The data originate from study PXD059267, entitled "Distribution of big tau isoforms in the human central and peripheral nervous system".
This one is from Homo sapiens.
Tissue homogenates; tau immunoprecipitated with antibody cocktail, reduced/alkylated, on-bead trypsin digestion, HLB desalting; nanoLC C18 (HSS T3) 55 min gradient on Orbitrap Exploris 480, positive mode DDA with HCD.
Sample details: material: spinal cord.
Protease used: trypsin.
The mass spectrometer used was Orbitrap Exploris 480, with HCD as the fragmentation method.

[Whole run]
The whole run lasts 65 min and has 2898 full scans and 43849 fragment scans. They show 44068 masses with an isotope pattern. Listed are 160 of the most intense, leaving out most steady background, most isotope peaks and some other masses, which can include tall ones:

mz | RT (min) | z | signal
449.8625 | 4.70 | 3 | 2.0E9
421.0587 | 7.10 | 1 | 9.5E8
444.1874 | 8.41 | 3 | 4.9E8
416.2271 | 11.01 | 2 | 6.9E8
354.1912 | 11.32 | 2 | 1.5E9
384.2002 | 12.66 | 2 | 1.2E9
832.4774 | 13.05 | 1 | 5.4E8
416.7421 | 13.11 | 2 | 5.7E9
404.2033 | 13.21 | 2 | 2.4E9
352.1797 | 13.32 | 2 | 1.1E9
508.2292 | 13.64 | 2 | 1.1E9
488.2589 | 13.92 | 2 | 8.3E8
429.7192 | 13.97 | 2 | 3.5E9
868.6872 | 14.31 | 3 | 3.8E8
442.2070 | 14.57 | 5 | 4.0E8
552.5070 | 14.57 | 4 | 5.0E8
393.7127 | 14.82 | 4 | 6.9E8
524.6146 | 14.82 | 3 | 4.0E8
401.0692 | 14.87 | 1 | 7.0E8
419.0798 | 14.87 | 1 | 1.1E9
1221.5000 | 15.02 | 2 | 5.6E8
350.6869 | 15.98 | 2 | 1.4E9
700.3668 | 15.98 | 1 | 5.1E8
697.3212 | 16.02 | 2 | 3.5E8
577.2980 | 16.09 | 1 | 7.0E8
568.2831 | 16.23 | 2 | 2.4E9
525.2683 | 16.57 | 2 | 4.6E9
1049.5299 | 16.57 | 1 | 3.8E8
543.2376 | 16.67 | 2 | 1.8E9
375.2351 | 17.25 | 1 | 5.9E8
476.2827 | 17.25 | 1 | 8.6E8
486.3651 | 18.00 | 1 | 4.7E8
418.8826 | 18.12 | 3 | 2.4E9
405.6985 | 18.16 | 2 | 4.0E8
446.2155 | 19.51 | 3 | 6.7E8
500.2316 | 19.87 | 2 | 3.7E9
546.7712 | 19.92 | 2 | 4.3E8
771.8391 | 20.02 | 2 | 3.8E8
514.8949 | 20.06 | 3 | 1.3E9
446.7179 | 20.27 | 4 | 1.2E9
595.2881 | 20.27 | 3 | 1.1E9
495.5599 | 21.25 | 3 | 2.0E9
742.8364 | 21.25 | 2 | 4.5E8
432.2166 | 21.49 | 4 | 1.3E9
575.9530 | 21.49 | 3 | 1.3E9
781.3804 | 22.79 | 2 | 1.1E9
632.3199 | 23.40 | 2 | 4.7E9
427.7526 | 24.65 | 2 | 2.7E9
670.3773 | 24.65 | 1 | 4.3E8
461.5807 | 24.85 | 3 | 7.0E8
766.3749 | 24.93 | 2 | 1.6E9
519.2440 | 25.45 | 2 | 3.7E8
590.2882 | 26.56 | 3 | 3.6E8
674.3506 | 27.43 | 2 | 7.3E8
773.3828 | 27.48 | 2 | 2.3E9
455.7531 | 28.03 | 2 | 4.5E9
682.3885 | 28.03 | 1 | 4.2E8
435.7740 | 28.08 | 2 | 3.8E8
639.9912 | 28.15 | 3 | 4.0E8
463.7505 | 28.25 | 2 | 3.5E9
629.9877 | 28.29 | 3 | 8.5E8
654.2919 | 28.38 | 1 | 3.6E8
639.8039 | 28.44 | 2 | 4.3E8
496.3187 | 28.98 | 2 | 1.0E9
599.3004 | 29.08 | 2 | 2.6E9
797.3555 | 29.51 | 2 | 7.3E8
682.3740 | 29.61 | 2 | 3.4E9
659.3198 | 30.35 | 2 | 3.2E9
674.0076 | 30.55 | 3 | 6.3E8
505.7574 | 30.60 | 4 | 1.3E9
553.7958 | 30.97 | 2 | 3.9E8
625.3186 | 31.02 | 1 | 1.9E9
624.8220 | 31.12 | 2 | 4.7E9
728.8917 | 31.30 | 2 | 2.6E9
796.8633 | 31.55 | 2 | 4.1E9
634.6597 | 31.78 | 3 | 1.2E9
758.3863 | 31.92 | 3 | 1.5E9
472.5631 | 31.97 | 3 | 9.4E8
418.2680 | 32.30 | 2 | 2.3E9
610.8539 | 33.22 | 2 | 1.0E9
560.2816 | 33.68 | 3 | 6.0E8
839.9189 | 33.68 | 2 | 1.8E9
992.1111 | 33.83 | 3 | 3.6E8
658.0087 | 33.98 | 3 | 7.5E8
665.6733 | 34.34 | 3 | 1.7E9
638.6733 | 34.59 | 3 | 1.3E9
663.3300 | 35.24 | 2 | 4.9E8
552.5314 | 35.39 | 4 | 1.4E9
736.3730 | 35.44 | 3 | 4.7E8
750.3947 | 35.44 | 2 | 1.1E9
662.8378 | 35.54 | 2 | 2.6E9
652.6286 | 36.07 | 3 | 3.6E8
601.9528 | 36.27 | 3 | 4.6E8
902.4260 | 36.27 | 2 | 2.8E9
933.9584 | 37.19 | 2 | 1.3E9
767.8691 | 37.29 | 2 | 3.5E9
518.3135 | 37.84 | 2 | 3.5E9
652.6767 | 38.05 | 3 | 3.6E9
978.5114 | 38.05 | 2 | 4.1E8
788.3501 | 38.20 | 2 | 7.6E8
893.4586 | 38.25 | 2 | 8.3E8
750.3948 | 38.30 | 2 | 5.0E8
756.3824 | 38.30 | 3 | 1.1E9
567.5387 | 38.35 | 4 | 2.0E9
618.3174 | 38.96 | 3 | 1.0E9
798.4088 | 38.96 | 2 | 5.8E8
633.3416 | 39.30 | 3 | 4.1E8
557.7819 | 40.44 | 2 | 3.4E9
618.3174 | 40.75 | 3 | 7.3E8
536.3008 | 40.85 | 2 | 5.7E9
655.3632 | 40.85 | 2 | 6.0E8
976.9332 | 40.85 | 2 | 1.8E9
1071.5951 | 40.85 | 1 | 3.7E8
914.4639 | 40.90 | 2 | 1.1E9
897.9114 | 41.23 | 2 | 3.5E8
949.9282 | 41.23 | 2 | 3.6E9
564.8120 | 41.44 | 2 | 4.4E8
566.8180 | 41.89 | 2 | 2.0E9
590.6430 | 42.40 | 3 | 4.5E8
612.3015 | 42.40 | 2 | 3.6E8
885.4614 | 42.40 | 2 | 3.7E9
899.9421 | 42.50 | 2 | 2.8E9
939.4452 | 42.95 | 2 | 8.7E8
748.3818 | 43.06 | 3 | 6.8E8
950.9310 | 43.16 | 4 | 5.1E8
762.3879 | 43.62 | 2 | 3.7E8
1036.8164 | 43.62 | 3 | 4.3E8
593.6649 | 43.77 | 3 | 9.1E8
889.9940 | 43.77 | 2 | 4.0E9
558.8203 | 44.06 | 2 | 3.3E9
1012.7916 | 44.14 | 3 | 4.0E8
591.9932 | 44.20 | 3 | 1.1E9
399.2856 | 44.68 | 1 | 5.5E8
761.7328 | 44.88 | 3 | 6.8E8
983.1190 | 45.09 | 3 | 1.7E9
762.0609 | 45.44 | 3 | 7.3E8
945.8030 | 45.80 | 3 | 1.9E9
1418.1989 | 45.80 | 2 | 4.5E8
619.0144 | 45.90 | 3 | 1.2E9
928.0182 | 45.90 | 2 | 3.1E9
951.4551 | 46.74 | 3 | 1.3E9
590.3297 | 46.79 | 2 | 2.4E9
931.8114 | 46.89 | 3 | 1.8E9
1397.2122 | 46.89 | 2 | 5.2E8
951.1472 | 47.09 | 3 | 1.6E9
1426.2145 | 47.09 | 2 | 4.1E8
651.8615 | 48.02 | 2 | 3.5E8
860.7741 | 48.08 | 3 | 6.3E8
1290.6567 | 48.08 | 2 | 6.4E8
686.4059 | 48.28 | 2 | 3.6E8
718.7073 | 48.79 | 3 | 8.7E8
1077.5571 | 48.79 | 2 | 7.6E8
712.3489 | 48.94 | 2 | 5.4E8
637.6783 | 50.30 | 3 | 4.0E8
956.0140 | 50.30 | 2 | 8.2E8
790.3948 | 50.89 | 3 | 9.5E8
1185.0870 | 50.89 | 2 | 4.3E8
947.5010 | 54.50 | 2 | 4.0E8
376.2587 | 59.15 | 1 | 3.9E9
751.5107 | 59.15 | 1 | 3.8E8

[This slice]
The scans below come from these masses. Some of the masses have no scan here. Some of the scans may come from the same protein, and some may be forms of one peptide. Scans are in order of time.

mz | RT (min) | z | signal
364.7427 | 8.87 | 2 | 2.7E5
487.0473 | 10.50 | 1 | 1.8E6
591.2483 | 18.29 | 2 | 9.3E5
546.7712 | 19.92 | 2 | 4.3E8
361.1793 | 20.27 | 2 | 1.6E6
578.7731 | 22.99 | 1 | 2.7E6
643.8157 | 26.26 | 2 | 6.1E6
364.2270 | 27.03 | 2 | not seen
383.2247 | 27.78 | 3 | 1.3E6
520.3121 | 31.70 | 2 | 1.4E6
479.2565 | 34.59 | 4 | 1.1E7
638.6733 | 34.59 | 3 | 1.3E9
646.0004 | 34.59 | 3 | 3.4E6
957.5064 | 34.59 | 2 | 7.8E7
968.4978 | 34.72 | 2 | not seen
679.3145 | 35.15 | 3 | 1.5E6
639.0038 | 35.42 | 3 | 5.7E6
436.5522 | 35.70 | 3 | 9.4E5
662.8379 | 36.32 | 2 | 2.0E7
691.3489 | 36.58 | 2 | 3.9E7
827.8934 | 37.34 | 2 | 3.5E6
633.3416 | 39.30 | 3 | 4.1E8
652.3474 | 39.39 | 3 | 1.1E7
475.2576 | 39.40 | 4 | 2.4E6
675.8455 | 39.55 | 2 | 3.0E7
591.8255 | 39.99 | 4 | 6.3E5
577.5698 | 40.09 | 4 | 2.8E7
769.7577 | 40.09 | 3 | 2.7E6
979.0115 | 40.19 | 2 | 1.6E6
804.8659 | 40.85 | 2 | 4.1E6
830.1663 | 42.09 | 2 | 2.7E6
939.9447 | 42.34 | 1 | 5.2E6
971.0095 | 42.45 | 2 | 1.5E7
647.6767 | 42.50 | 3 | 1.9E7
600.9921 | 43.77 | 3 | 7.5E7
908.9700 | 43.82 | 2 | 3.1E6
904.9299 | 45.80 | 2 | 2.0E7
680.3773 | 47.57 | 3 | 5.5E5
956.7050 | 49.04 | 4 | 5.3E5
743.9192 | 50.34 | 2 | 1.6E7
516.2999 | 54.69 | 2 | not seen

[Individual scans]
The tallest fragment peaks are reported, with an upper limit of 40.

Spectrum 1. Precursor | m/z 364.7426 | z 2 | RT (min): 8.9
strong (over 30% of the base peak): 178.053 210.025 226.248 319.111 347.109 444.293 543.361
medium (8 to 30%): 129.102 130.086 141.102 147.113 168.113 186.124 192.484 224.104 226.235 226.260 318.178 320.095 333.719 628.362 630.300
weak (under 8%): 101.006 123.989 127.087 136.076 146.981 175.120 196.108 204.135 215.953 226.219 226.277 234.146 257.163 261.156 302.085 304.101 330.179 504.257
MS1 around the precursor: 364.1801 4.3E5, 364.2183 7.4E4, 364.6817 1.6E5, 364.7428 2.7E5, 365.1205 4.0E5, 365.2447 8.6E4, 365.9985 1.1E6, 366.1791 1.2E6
First choice: KGAALIR [70%]
Peak labels: b2-H2O 168.113; y1 175.120; b2 186.124; b3 257.163; y5 543.361

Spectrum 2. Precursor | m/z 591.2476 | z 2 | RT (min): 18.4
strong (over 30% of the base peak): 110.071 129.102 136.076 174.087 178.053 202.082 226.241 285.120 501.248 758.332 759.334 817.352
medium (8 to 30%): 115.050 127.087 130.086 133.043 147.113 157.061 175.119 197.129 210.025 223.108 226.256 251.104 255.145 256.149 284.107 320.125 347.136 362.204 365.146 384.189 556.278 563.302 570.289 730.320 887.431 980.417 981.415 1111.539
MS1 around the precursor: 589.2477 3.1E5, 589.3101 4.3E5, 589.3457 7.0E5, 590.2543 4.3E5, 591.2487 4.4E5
First choice: NSYSC[Carbamidomethyl]SVVHE [99%]
Peak labels: H immonium 110.071; C(cam) immonium 133.043; Y immonium 136.076; a2 174.087; b2 202.082; y2 285.120; b3-H2O 347.136; b3 365.146; y3 384.189; y5 570.289; y6 730.320; y7 817.352; y8 980.417; y8 iso1 981.415

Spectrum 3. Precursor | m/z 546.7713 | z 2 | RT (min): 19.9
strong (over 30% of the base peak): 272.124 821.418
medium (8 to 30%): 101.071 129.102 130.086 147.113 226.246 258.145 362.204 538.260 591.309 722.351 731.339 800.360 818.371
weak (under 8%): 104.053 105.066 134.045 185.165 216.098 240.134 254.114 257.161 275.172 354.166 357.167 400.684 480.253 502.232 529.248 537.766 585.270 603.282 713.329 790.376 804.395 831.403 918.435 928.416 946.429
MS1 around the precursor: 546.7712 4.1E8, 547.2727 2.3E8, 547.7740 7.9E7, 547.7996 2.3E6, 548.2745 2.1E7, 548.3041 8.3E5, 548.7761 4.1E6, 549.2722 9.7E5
First choice: ENVM[Oxidation]LQSQK [30%]; KGDATQ[Deamidated]LAC[Carbamidomethyl]K [15%]
Peak labels for the leading candidate: Q immonium 101.071; M immonium 104.053; y1-H2O 129.102; y1-NH3 130.086; y1 147.113; a2 216.098; y2-H2O 257.161; y2-NH3 258.145; y2 275.172; y3 362.204; parent-H2O++ 537.766; parent-NH3++ 538.260; b5-H2O 585.270; b5 603.282; b6-H2O 713.329; b6 731.339; a7 790.376; b7-H2O 800.360; b7 818.371; a8 918.435; b8-H2O 928.416; b8 946.429

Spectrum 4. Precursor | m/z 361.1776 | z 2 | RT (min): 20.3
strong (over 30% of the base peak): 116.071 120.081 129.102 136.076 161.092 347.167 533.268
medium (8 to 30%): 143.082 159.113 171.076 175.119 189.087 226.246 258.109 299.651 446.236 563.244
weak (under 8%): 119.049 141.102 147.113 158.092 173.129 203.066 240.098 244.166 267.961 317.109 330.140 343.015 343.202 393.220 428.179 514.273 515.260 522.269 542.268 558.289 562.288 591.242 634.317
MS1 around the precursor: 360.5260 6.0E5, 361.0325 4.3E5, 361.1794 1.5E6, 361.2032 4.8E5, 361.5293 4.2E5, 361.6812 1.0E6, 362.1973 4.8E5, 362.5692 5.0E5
First choice: STSVGDR [99%]
Peak labels: y1-NH3 158.092; a2 161.092; b2-H2O 171.076; y1 175.119; b2 189.087; b3-H2O 258.109; y3-NH3 330.140; y3 347.167; y4 446.236; y5-H2O 515.260; y5 533.268; y6 634.317

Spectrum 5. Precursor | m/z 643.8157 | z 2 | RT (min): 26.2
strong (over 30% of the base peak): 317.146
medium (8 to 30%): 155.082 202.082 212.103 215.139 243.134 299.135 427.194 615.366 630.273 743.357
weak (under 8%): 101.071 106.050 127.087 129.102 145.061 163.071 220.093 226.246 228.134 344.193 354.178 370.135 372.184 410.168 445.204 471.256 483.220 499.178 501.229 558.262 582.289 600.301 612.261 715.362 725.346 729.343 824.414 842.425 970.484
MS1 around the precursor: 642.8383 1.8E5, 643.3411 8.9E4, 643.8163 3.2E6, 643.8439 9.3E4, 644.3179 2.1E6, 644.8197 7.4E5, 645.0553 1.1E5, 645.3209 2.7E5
First choice: LEESGGGLVQPGGS [99%]
Peak labels: Q immonium 101.071; y1 106.050; int. PG-CO 127.087; y2-H2O 145.061; int. PG 155.082; y2 163.071; y3-H2O 202.082; int. PGG 212.103; a2 215.139; y3 220.093; int. VQ 228.134; b2 243.134; y4-H2O 299.135; y4 317.146; y5-H2O 427.194; y5 445.204; b7-H2O 612.261; b7 630.273; a8 715.362; b8-H2O 725.346; b8 743.357; b9-H2O 824.414; b9 842.425; b10 970.484

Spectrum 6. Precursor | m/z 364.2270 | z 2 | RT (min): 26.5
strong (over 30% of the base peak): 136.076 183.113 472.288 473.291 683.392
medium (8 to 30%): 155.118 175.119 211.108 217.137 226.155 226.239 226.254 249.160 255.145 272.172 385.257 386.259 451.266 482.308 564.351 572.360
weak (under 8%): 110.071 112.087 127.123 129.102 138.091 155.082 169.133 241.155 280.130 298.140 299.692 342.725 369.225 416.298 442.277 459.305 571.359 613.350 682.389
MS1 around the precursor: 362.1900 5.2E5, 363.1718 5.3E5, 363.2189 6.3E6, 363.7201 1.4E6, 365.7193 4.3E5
First choice: VGVSLPR [99%]
Peak labels: R-NH3 immonium 112.087; a2 129.102; y1 175.119; y2-NH3 255.145; y2 272.172; y3 385.257; y4 472.288; y5 571.359

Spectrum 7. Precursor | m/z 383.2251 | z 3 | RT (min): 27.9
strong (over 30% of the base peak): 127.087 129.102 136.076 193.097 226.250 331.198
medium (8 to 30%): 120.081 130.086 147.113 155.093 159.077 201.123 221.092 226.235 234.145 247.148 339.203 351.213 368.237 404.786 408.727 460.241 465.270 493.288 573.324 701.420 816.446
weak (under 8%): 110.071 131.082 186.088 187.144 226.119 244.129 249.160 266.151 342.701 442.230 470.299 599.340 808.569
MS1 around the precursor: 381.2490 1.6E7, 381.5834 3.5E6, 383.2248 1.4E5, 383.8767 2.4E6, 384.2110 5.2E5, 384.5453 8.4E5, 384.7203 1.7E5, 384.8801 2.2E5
First choice: none found
Several fragments fit a peptide of similar m/z: GYLDKLEPSK, charge 3, m/z 383.88; its peaks: y1 147.113; b2 221.092; y2 234.145; y3 331.198; y4 460.241; y5 573.324; y6 701.420; y7 816.446

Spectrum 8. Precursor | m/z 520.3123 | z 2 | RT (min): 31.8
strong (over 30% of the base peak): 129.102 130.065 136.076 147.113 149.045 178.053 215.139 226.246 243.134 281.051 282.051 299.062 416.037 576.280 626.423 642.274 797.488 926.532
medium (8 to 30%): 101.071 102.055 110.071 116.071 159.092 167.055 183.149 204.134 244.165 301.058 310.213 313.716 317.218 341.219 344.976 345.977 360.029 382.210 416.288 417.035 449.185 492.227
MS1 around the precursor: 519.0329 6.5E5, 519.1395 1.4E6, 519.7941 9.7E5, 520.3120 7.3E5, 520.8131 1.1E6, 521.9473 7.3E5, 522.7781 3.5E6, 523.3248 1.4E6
First choice: LEGNPIVLGK [99%]
Peak labels: E immonium 102.055; y1-H2O 129.102; y1 147.113; y2 204.134; a2 215.139; b2 243.134; int. PIV 310.213; y6++ 313.716; y3 317.218; int. GNPI 382.210; y4 416.288; y6 626.423; y8 797.488; y9 926.532

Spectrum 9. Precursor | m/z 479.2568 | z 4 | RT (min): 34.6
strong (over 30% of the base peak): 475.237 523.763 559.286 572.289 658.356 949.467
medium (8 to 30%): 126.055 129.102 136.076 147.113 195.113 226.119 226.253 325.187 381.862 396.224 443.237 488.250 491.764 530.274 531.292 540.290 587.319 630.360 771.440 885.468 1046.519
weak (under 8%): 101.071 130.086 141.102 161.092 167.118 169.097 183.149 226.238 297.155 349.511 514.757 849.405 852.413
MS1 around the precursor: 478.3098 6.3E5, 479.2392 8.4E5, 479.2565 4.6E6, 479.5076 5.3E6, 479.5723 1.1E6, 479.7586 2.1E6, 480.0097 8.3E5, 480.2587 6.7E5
First choice: APQVYVLPPPAEEM[Oxidation]TKK [99%]
Peak labels: Q immonium 101.071; y1-H2O 129.102; y1-NH3 130.086; Y immonium 136.076; a2 141.102; y1 147.113; int. PP-CO 167.118; b2 169.097; int. PP 195.113; int. PQ 226.119; b3 297.155; int. PQV 325.187; y9+++ 349.511; y10+++ 381.862; b4 396.224; y8-CH4SO++ 443.237; y8++ 475.237; int. PQVY 488.250; y9-CH4SO++ 491.764; y9-H2O++ 514.757; y9++ 523.763; a5 531.292; y10-CH4SO++ 540.290; b5 559.286; y10++ 572.289; int. PQVYV 587.319; a6 630.360; b6 658.356; b7 771.440; y7 852.413; y8-CH4SO 885.468; y8 949.467; y9 1046.519

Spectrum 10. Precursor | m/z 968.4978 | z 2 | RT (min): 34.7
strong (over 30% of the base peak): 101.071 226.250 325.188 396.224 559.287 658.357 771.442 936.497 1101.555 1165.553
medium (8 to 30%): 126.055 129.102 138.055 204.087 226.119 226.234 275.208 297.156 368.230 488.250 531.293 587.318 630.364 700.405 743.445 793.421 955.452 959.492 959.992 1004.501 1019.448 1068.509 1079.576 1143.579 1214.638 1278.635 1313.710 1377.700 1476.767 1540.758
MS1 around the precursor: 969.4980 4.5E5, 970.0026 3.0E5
First choice: APQVYVLPP[Oxidation]PAEEMTKK with a sodium ion in place of a proton (+21.982 Da); the site is not settled [30%]; APQVYVLPPPAEEM[Oxidation]TKK with a sodium ion in place of a proton (+21.982 Da) (unlocalised) [5%]
Peak labels for the leading candidate: Q immonium 101.071; y1-H2O 129.102; y2 275.208; b3 297.156; int. PQV 325.188; a4 368.230; b4 396.224; int. PQVY 488.250; a5 531.293; b5 559.287; int. PQVYV 587.318; a6 630.364; b6 658.357; int. PQVYVL 700.405; a7 743.445; b7 771.442; y8 955.452; parent-H2O++ 959.492; parent-NH3++ 959.992; y9 1068.509; y10 1165.553; y11 1278.635; y12 1377.700; y13 1540.758

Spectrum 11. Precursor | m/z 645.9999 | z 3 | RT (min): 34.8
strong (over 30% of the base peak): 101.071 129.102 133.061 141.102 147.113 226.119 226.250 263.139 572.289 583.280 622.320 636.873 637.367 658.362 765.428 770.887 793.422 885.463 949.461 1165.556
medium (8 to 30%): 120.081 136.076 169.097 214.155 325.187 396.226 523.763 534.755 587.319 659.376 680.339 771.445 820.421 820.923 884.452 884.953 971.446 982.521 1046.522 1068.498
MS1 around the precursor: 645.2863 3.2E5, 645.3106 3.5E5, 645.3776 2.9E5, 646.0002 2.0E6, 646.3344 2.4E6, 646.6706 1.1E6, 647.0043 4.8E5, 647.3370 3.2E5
Against scan 9, this peptide measures about 21.98 Da heavier. The peaks in common include that scan's b2, b4, b6, b7 and y1. Moved by the same mass, divided by the ion's charge: that scan's y8 to 971.446, y9 to 1068.498, y9++ to 534.755, y10++ to 583.280.
First choice: APQVYVLPPPAEEM[Oxidation]TKK + a sodium ion in place of a proton (+21.982 Da) (site open) [75%]; APQVYVLPPP[Oxidation]AEEMTKK with a sodium ion in place of a proton (+21.982 Da); the site is not settled [15%]
Peak labels for the leading candidate: Q immonium 101.071; y1-H2O 129.102; Y immonium 136.076; a2 141.102; y1 147.113; b2 169.097; int. PQV 325.187; b4 396.226; y9++ 534.755; y10++ 583.280; int. PQVYV 587.319; y16+++ 622.320; b6 658.362; y13++ 770.887; b7 771.445; y14++ 820.421; y14++ iso1 820.923; y15++ 884.452; y15++ iso1 884.953; y15++ iso2 885.463; y8 971.446; y9 1068.498; y10 1165.556

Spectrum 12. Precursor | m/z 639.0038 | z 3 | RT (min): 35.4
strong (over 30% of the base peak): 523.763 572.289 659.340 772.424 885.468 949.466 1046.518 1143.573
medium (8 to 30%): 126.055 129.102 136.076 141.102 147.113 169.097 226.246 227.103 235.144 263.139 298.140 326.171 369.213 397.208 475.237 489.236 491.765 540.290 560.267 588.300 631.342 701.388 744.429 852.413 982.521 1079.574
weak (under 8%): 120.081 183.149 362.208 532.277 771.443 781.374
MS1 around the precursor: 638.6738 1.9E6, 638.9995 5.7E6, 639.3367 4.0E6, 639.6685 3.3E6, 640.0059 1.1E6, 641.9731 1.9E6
Against scan 9, the neutral mass is about 0.99 Da heavier. The peaks in common include that scan's b2, y1, y7, y8, y8++, y9, y9++ and y10++. Shifted by that mass: that scan's b3 to 298.140, b4 to 397.208, b5 to 560.267, b6 to 659.340, b7 to 772.424.
First choice: APQ[Deamidated]VYVLPPPAEEM[Oxidation]TKK [98%]
Peak labels: y1-H2O 129.102; Y immonium 136.076; a2 141.102; y1 147.113; b2 169.097; int. PQ[Deamidated] 227.103; int. VY-CO 235.144; int. VY 263.139; b3 298.140; int. PQ[Deamidated]V 326.171; int. VYV 362.208; a4 369.213; b4 397.208; y8++ 475.237; int. PQ[Deamidated]VY 489.236; y9-CH4SO++ 491.765; y9++ 523.763; a5 532.277; y10-CH4SO++ 540.290; b5 560.267; y10++ 572.289; int. PQ[Deamidated]VYV 588.300; a6 631.342; b6 659.340; int. PQ[Deamidated]VYVL 701.388; a7 744.429; b7 772.424; y6 781.374; y7 852.413; y8-CH4SO 885.468; y8 949.466; y9-CH4SO 982.521; y9 1046.518; y10-CH4SO 1079.574; y10 1143.573

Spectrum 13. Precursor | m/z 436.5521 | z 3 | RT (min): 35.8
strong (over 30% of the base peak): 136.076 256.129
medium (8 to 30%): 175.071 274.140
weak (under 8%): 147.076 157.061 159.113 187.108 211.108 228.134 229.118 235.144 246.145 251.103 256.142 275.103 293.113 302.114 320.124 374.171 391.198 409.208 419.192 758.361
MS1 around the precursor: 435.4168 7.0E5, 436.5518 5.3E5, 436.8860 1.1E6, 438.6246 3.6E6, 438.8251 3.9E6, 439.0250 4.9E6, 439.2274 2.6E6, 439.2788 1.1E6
First choice: SSVYLQMN[Ammonia-loss]NLR [10%]; SSVYLQMNN[Ammonia-loss]LR [10%]; SSVYLQ[Ammonia-loss]MNNLR [10%]
Peak labels for the leading candidate: Y immonium 136.076; a2 147.076; b2-H2O 157.061; int. SV-CO 159.113; b2 175.071; int. SV 187.108; int. NL 228.134; a3 246.145; b3-H2O 256.129; b3 274.140; b4-H2O 419.192; y6 758.361

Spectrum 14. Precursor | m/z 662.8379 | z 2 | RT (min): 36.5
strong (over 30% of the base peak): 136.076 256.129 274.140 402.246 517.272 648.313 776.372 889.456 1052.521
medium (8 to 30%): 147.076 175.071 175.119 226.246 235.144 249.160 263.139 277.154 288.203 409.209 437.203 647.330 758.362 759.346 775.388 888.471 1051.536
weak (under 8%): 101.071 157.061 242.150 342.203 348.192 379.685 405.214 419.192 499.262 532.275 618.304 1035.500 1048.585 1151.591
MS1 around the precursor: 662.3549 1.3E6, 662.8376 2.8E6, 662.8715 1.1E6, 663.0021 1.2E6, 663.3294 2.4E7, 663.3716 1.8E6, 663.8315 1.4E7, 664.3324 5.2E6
First choice: SSVYLQMNNLR [99%]
Peak labels: Q immonium 101.071; Y immonium 136.076; a2 147.076; b2-H2O 157.061; b2 175.071; y1 175.119; b3-H2O 256.129; b3 274.140; y2 288.203; y6-NH3++ 379.685; y3 402.246; int. YLQ 405.214; a4 409.209; b4-H2O 419.192; b4 437.203; y4-NH3 499.262; b5-H2O 532.275; y5 647.330; y6-NH3 758.362; y6 775.388; y7 888.471; y8 1051.536

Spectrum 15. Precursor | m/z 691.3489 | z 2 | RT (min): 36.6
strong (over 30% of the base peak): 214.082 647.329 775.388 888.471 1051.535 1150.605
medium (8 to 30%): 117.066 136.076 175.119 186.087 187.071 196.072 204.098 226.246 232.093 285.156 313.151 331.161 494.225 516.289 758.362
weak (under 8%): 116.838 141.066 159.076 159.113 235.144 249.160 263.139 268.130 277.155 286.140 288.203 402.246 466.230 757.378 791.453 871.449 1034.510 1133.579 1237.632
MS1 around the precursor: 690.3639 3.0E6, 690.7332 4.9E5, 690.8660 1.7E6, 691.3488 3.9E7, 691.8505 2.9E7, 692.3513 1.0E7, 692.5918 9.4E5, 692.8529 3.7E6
Compared with scan 14, this peptide measures about 57.02 Da heavier. The peaks in common include scan 14's y1, y2, y3, y5, y6, y7 and y8. Shifted by that mass: scan 14's b2 to 232.093, b3 to 331.161, b4 to 494.225.
First choice: [Carbamidomethyl]-SSVYLQMNNLR [85%]
Peak labels: a1 117.066; Y immonium 136.076; y1 175.119; a2 204.098; b2-H2O 214.082; b2 232.093; int. VY-CO 235.144; int. YL-CO 249.160; int. VY 263.139; int. YL 277.155; y2 288.203; b3-H2O 313.151; b3 331.161; y3 402.246; a4 466.230; b4 494.225; y4 516.289; y5 647.329; y6-NH3 758.362; y6 775.388; y7-NH3 871.449; y7 888.471; y8-NH3 1034.510; y8 1051.535; y9-NH3 1133.579; y9 1150.605; y10 1237.632

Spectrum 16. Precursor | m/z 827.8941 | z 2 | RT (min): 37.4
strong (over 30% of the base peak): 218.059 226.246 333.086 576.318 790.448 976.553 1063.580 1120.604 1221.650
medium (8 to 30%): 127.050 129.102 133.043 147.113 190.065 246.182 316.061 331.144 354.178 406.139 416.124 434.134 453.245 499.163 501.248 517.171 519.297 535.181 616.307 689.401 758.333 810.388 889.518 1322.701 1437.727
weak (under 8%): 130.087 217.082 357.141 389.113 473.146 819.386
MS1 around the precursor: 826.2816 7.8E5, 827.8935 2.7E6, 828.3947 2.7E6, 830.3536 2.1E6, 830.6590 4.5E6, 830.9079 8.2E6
First choice: C[Carbamidomethyl]GDTTGSSVTLGC[Carbamidomethyl]LVK [99%]
Peak labels: y1-H2O 129.102; y1-NH3 130.087; a1 133.043; y1 147.113; a2 190.065; int. DT 217.082; b2 218.059; y2 246.182; int. LGC[Carbamidomethyl] 331.144; b3 333.086; a4 406.139; b4-H2O 416.124; b4 434.134; b5-H2O 517.171; y4 519.297; b5 535.181; y5 576.318; y6 689.401; y7 790.448; parent-NH3++ 819.386; y8 889.518; y9 976.553; y10 1063.580; y11 1120.604; y12 1221.650; y13 1322.701; y14 1437.727

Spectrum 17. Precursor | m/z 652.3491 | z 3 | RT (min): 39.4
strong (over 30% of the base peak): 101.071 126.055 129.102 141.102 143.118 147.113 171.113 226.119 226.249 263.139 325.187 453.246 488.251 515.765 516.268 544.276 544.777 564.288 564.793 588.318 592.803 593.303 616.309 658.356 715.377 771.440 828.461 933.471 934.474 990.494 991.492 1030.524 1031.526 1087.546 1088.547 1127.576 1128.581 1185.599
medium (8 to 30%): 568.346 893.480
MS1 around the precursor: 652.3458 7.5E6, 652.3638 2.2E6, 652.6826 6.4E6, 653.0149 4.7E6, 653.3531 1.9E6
First choice: none found

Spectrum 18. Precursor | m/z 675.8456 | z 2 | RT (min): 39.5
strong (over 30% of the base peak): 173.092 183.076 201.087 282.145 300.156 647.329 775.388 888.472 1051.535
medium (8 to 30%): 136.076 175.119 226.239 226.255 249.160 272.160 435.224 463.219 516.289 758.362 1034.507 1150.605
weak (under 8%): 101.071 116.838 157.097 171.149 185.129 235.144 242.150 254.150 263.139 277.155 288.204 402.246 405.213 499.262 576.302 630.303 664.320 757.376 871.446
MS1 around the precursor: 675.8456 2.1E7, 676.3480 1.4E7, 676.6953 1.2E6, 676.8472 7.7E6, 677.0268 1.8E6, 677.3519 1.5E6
Against scan 14, this peptide measures about 26.02 Da heavier. Recurring here: scan 14's y1, y2, y3, y5, y6, y7 and y8. Shifted by that mass: that scan's b2 to 201.087, b3 to 300.156, b4 to 463.219.
First choice: [Delta:H(2)C(2)]-SSVYLQMNNLR [90%]
Peak labels: Q immonium 101.071; Y immonium 136.076; a2 173.092; y1 175.119; b2-H2O 183.076; b2 201.087; int. VY-CO 235.144; int. LQ 242.150; int. YL-CO 249.160; int. VY 263.139; a3 272.160; int. YL 277.155; b3-H2O 282.145; y2 288.204; b3 300.156; y3 402.246; int. YLQ 405.213; a4 435.224; b4 463.219; y4-NH3 499.262; y4 516.289; b5 576.302; y5-NH3 630.303; y5 647.329; y6-NH3 758.362; y6 775.388; y7-NH3 871.446; y7 888.472; y8-NH3 1034.507; y8 1051.535; y9 1150.605

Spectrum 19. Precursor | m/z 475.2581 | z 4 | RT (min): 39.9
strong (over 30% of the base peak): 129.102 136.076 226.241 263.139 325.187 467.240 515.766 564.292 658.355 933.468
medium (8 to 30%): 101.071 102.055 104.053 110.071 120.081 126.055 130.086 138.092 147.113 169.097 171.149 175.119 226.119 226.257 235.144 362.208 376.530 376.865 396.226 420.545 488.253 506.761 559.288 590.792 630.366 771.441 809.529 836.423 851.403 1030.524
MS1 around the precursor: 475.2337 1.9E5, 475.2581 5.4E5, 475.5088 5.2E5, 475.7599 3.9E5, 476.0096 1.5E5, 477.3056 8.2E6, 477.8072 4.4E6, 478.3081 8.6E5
Compared with scan 9, the neutral mass is about 15.99 Da lighter. Shared peaks include scan 9's b2, b4, b5, b6, b7 and y1. Moved by the same mass, divided by the ion's charge: that scan's y7 to 836.423, y8 to 933.468, y8++ to 467.240, y9 to 1030.524, y9++ to 515.766.
First choice: APQVYVLPPPAEEMTKK [99%]
Peak labels: Q immonium 101.071; E immonium 102.055; M immonium 104.053; y1-H2O 129.102; y1-NH3 130.086; Y immonium 136.076; y1 147.113; b2 169.097; int. PQ 226.119; int. VY-CO 235.144; int. VY 263.139; int. PQV 325.187; int. VYV 362.208; y10+++ 376.530; y10+++ iso1 376.865; b4 396.226; y8++ 467.240; int. PQVY 488.253; y9-H2O++ 506.761; y9++ 515.766; b5 559.288; y10++ 564.292; a6 630.366; b6 658.355; b7 771.441; y7 836.423; y8 933.468; y9 1030.524

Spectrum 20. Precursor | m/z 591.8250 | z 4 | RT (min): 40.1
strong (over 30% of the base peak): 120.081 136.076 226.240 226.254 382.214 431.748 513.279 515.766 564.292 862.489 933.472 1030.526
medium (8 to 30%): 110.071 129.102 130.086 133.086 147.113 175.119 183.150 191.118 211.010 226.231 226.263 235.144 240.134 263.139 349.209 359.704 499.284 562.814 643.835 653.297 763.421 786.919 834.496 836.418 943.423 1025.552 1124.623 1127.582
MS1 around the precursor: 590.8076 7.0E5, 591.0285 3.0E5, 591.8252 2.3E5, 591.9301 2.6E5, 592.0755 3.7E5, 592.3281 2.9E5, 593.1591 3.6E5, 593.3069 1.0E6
First choice: no confident match

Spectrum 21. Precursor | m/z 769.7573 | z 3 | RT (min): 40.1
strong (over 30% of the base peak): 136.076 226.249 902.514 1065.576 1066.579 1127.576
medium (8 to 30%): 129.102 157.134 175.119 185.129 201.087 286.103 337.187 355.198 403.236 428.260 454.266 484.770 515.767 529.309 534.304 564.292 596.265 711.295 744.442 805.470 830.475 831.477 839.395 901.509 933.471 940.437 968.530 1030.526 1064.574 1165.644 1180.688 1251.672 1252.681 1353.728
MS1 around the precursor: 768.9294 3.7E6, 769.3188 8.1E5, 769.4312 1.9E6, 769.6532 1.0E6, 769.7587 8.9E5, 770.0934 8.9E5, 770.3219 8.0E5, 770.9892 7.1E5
Against scan 19, the neutral mass is about 409.25 Da heavier. Shared peaks include that scan's y8, y9, y9++ and y10++. Shifted by that mass: scan 19's b4 to 805.470 (b8 here), b5 to 968.530 (b9 here), b7 to 1180.688 (b11 here).
First choice: GPVRAPQVYVLPPPAEEMTKK [90%]
Peak labels: y1-H2O 129.102; Y immonium 136.076; b8++ 403.236; b9++ 484.770; y9++ 515.767; b10++ 534.304; y10++ 564.292; b8 805.470; y8 933.471; b9 968.530; y9 1030.526; y10 1127.576; b11 1180.688

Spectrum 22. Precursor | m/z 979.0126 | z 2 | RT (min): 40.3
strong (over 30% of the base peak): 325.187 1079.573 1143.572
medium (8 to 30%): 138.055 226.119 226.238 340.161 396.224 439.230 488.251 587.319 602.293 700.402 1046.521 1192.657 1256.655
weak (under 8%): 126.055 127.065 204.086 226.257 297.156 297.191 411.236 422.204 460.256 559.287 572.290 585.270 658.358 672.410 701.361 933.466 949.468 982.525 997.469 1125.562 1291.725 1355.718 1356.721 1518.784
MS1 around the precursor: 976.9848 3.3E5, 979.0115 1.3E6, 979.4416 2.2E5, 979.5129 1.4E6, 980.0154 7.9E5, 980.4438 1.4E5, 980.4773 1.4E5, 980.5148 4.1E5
First choice: [Carbamyl]-APQVYVLPPPAEEM[Oxidation]TKK [25%]; [Carbamyl]-APQVYVLPPP[Oxidation]AEEMTKK [5%]
Peak labels for the leading candidate: int. PQ 226.119; int. PQV 325.187; b3 340.161; a4 411.236; b4-NH3 422.204; b4 439.230; int. PQVY 488.251; y10++ 572.290; b5-NH3 585.270; int. PQVYV 587.319; b5 602.293; int. PQVYVL 700.402; b6 701.361; y8 949.468; y9-CH4SO 982.525; y9 1046.521; y10-CH4SO 1079.573; y10-H2O 1125.562; y10 1143.572; y11-CH4SO 1192.657; y11 1256.655; y12-CH4SO 1291.725; y12 1355.718; y12 iso1 1356.721; y13 1518.784

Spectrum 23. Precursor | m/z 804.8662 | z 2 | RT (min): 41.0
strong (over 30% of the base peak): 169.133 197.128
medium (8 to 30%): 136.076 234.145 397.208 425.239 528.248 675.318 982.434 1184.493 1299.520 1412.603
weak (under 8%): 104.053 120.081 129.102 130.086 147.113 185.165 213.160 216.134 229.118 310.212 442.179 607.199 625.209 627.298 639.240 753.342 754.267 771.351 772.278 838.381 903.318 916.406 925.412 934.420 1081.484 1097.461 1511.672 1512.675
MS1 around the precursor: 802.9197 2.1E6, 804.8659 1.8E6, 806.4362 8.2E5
First choice: PVLDSDGSYFMYSK [99%]
Peak labels: M immonium 104.053; F immonium 120.081; y1-H2O 129.102; y1-NH3 130.086; Y immonium 136.076; y1 147.113; a2 169.133; int. VL-CO 185.165; b2 197.128; int. VL 213.160; y2-H2O 216.134; int. LD 229.118; y2 234.145; b3 310.212; y3 397.208; b4 425.239; int. YFM 442.179; y4 528.248; b6 627.298; y5 675.318; b8-H2O 753.342; b8 771.351; y6 838.381; b9-H2O 916.406; y7 925.412; b9 934.420; y8 982.434; b10 1081.484; y9 1097.461; y10 1184.493; y11 1299.520; y12 1412.603; y13 1511.672; y13 iso1 1512.675

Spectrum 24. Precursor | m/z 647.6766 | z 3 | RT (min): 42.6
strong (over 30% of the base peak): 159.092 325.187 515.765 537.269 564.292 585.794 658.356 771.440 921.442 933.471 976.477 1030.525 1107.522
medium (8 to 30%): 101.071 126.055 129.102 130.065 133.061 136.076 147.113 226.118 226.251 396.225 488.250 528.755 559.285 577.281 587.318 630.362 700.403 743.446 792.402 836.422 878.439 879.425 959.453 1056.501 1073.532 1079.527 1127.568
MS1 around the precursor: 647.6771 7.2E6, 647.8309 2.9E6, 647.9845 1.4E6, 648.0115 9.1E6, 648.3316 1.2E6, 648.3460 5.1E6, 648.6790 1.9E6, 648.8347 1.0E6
Relative to scan 19, the neutral mass is about 43.00 Da heavier. The peaks in common include scan 19's b4, b5, b6, b7 and y1. Shifted by that mass, divided by the ion's charge: that scan's y7 to 879.425, y8 to 976.477, y9 to 1073.532, y9++ to 537.269, y10++ to 585.794.
First choice: APQVYVLPPPAEEMTK[Carbamyl]K [90%]
Peak labels: Q immonium 101.071; y1-H2O 129.102; Y immonium 136.076; y1 147.113; int. PQ 226.118; int. PQV 325.187; b4 396.225; int. PQVY 488.250; y9-NH3++ 528.755; y9++ 537.269; b5 559.285; y10-NH3++ 577.281; y10++ 585.794; int. PQVYV 587.318; a6 630.362; b6 658.356; int. PQVYVL 700.403; a7 743.446; b7 771.440; y7 879.425; y8-NH3 959.453; y8 976.477; y9-NH3 1056.501; y9 1073.532

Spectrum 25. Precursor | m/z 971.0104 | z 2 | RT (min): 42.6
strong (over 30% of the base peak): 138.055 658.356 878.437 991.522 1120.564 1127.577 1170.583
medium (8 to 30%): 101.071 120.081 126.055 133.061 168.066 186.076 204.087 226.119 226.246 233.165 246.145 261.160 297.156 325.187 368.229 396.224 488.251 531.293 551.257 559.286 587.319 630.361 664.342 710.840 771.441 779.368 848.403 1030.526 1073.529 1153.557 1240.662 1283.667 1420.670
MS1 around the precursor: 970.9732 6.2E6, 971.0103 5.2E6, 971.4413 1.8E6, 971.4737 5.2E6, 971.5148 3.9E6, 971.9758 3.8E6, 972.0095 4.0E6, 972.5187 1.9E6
First choice: APQVYVLPPPAEEMTK[Carbamyl]K [25%]; APQVYVLPPPAEEMTKK[Carbamyl] [5%]
Peak labels for the leading candidate: Q immonium 101.071; b3 297.156; int. PQV 325.187; a4 368.229; b4 396.224; int. PQVY 488.251; a5 531.293; b5 559.286; int. PQVYV 587.319; a6 630.361; b6 658.356; b7 771.441; y9 1073.529; y10-NH3 1153.557; y10 1170.583; y11 1283.667

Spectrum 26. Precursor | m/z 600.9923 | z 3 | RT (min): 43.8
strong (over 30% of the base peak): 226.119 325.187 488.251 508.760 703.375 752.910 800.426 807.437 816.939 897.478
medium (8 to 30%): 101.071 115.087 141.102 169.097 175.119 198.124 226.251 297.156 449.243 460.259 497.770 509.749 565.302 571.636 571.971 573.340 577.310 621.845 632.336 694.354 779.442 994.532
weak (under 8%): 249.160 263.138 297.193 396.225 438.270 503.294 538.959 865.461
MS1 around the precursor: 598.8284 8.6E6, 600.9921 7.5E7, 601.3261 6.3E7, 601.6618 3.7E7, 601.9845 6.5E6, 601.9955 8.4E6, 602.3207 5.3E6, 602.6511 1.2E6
First choice: unassigned

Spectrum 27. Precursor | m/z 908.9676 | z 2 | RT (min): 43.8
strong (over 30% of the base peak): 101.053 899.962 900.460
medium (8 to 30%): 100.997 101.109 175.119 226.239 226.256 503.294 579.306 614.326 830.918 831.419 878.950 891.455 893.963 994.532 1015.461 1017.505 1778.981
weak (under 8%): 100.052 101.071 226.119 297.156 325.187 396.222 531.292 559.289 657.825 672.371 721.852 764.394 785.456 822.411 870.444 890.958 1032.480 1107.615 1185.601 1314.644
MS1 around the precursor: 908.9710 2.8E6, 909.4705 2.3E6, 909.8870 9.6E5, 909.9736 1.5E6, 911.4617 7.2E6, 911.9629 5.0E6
First choice: not identified

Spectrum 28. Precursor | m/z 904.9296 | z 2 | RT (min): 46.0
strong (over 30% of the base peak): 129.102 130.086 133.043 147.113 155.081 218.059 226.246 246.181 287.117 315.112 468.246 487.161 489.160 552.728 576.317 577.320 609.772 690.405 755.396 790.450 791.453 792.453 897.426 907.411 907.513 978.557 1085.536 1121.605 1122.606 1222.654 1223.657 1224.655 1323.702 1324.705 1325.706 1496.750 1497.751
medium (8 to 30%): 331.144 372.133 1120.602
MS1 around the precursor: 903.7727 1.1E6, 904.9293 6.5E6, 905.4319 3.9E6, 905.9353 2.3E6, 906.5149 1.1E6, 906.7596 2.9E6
Relative to scan 16, the neutral mass is about 154.07 Da heavier. Shared peaks include scan 16's y1, y2, y5, y7 and y11. Shifted by that mass: scan 16's b2 to 372.133 (b4 here), b3 to 487.161 (b5 here).
First choice: PGC[Carbamidomethyl]GDTTGSSVTLGC[Carbamidomethyl]LVK [99%]
Peak labels: y1-H2O 129.102; y1-NH3 130.086; C(cam) immonium 133.043; y1 147.113; b2 155.081; y2 246.181; a3 287.117; b3 315.112; int. LGC[Carbamidomethyl] 331.144; b4 372.133; b5 487.161; y5 576.317; y7 790.450; y11 1120.602

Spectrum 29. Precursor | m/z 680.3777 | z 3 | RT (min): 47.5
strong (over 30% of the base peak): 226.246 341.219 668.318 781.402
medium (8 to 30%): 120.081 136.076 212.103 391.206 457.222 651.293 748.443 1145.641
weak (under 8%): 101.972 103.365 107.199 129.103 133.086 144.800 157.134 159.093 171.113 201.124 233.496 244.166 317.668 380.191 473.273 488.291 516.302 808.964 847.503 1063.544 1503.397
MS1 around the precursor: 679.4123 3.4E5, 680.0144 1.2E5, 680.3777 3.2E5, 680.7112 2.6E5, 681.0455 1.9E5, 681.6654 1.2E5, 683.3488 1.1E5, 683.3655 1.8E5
First choice: KC[Carbamidomethyl]PAPNLLGGPSVFIFPPK [99%]
Peak labels: F immonium 120.081; y1-H2O 129.103; y3++ 171.113; int. PN 212.103; y2 244.166; y3 341.219; int. PAPN 380.191; b7++ 391.206; b4 457.222; y4 488.291; y9++ 516.302; b6-NH3 651.293; b6 668.318; y6 748.443; b7 781.402; y7 847.503; y11 1145.641

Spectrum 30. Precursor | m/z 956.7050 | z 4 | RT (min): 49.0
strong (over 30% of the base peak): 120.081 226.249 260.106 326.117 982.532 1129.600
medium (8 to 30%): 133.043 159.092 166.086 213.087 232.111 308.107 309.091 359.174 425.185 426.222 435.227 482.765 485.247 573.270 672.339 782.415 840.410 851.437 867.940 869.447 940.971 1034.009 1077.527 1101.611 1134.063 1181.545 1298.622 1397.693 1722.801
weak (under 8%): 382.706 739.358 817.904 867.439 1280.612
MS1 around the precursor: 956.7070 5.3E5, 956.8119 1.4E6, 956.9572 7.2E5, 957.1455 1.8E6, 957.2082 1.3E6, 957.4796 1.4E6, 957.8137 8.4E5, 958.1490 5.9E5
First choice: C[Carbamidomethyl]VVVDVSEDDPDVQISWFVNNVEVHTAQTQTHR [90%]
Peak labels: F immonium 120.081; a1 133.043; W immonium 159.092; a2 232.111; b2 260.106; b3 359.174; b5 573.270; b6 672.339; y14++ 817.904; y15++ 867.439; y15++ iso1 867.940; y16++ 940.971; y17++ 1034.009; y18++ 1077.527; y19++ 1134.063

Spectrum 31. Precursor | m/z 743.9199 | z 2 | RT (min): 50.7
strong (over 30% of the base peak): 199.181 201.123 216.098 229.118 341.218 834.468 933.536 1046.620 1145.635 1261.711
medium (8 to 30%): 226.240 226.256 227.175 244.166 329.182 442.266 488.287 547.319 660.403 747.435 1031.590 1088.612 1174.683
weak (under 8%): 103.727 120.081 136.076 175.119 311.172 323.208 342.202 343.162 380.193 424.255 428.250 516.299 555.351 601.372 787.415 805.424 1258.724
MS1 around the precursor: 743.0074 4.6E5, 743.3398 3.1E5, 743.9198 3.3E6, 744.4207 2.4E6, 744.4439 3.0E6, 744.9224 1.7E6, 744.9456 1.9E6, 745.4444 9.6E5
First choice: DLLGGPSVFIFPPK [99%]
Peak labels: F immonium 120.081; int. LL-CO 199.181; a2 201.123; int. LL 227.175; b2 229.118; y2 244.166; y3-H2O 323.208; y3 341.218; b3 342.202; y7++ 424.255; y4 488.287; y9++ 516.299; y5 601.372; y9 1031.590; y10 1088.612; y11 1145.635; y12 1258.724

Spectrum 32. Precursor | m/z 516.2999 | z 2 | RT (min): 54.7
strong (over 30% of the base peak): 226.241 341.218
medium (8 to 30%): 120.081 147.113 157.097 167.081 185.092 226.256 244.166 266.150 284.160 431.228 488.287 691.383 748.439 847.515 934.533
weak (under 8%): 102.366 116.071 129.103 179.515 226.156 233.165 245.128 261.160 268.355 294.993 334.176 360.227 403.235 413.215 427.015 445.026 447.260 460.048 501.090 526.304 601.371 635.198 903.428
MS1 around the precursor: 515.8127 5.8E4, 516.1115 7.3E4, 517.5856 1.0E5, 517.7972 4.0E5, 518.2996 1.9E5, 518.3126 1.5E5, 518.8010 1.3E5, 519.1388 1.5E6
First choice: PSVFIFPPK [50%]; PSVFLFPPK [50%]
Peak labels for the leading candidate: F immonium 120.081; y1-H2O 129.103; y1 147.113; a2 157.097; b2-H2O 167.081; b2 185.092; y2-H2O 226.156; int. FI-CO 233.165; y2 244.166; int. FP 245.128; int. FI 261.160; b3-H2O 266.150; b3 284.160; int. SVF 334.176; y3 341.218; int. VFI 360.227; a4 403.235; b4-H2O 413.215; b4 431.228; int. SVFI 447.260; y4 488.287; b5-H2O 526.304; y5 601.371; b6 691.383; y6 748.439; y7 847.515; y8 934.533

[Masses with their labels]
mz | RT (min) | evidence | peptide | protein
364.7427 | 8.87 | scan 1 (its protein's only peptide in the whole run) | KGAALIR (uncertain) | TRHDE, if the peptide is right (rests on one peptide)
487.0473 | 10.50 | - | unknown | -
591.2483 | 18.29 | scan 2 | NSYSC[Carbamidomethyl]SVVHE | -
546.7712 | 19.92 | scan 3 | ENVM[Oxidation]LQSQK (only a guess) | -
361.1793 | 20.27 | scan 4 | STSVGDR | -
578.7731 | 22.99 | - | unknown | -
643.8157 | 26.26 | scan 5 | LEESGGGLVQPGGS | -
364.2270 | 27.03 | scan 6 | VGVSLPR | TTN
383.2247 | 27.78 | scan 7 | unknown | -
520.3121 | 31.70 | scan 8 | LEGNPIVLGK | OGN
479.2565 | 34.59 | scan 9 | APQVYVLPPPAEEM[Oxidation]TKK | -
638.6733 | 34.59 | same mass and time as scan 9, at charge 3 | APQVYVLPPPAEEM[Oxidation]TKK | -
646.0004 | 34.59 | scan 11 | APQVYVLPPPAEEM[Oxidation]TKK and a sodium ion in place of a proton (+21.982 Da), position not fixed by the fragments (site uncertain) | -
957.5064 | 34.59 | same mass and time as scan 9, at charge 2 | APQVYVLPPPAEEM[Oxidation]TKK | -
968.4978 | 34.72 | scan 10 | APQVYVLPP[Oxidation]PAEEMTKK with a sodium ion in place of a proton (+21.982 Da); the site is not settled (only a guess) | -
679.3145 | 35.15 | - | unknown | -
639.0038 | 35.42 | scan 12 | APQ[Deamidated]VYVLPPPAEEM[Oxidation]TKK | -
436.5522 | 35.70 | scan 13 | SSVYLQMN[Ammonia-loss]NLR (only a guess) | -
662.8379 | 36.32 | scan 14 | SSVYLQMNNLR | -
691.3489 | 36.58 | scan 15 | [Carbamidomethyl]-SSVYLQMNNLR | -
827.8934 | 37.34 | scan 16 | C[Carbamidomethyl]GDTTGSSVTLGC[Carbamidomethyl]LVK | -
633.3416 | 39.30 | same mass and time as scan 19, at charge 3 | APQVYVLPPPAEEMTKK | -
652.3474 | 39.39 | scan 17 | unknown | -
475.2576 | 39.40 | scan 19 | APQVYVLPPPAEEMTKK | -
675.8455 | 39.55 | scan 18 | [Delta:H(2)C(2)]-SSVYLQMNNLR | -
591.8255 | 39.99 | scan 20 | unknown | -
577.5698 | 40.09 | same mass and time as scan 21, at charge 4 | GPVRAPQVYVLPPPAEEMTKK | -
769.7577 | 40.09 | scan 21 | GPVRAPQVYVLPPPAEEMTKK | -
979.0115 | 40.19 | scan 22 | [Carbamyl]-APQVYVLPPPAEEM[Oxidation]TKK (only a guess) | -
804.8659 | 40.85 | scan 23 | PVLDSDGSYFMYSK | -
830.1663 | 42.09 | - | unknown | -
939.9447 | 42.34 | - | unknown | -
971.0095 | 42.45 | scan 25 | APQVYVLPPPAEEMTK[Carbamyl]K (only a guess) | -
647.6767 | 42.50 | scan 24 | APQVYVLPPPAEEMTK[Carbamyl]K | -
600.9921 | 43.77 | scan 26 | unknown | -
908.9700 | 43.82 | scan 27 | unknown | -
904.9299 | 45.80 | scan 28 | PGC[Carbamidomethyl]GDTTGSSVTLGC[Carbamidomethyl]LVK | -
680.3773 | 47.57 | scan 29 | KC[Carbamidomethyl]PAPNLLGGPSVFIFPPK | -
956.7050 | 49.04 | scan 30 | C[Carbamidomethyl]VVVDVSEDDPDVQISWFVNNVEVHTAQTQTHR | -
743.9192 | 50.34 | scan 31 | DLLGGPSVFIFPPK | -
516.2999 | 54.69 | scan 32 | PSVFIFPPK (I or L uncertain) | -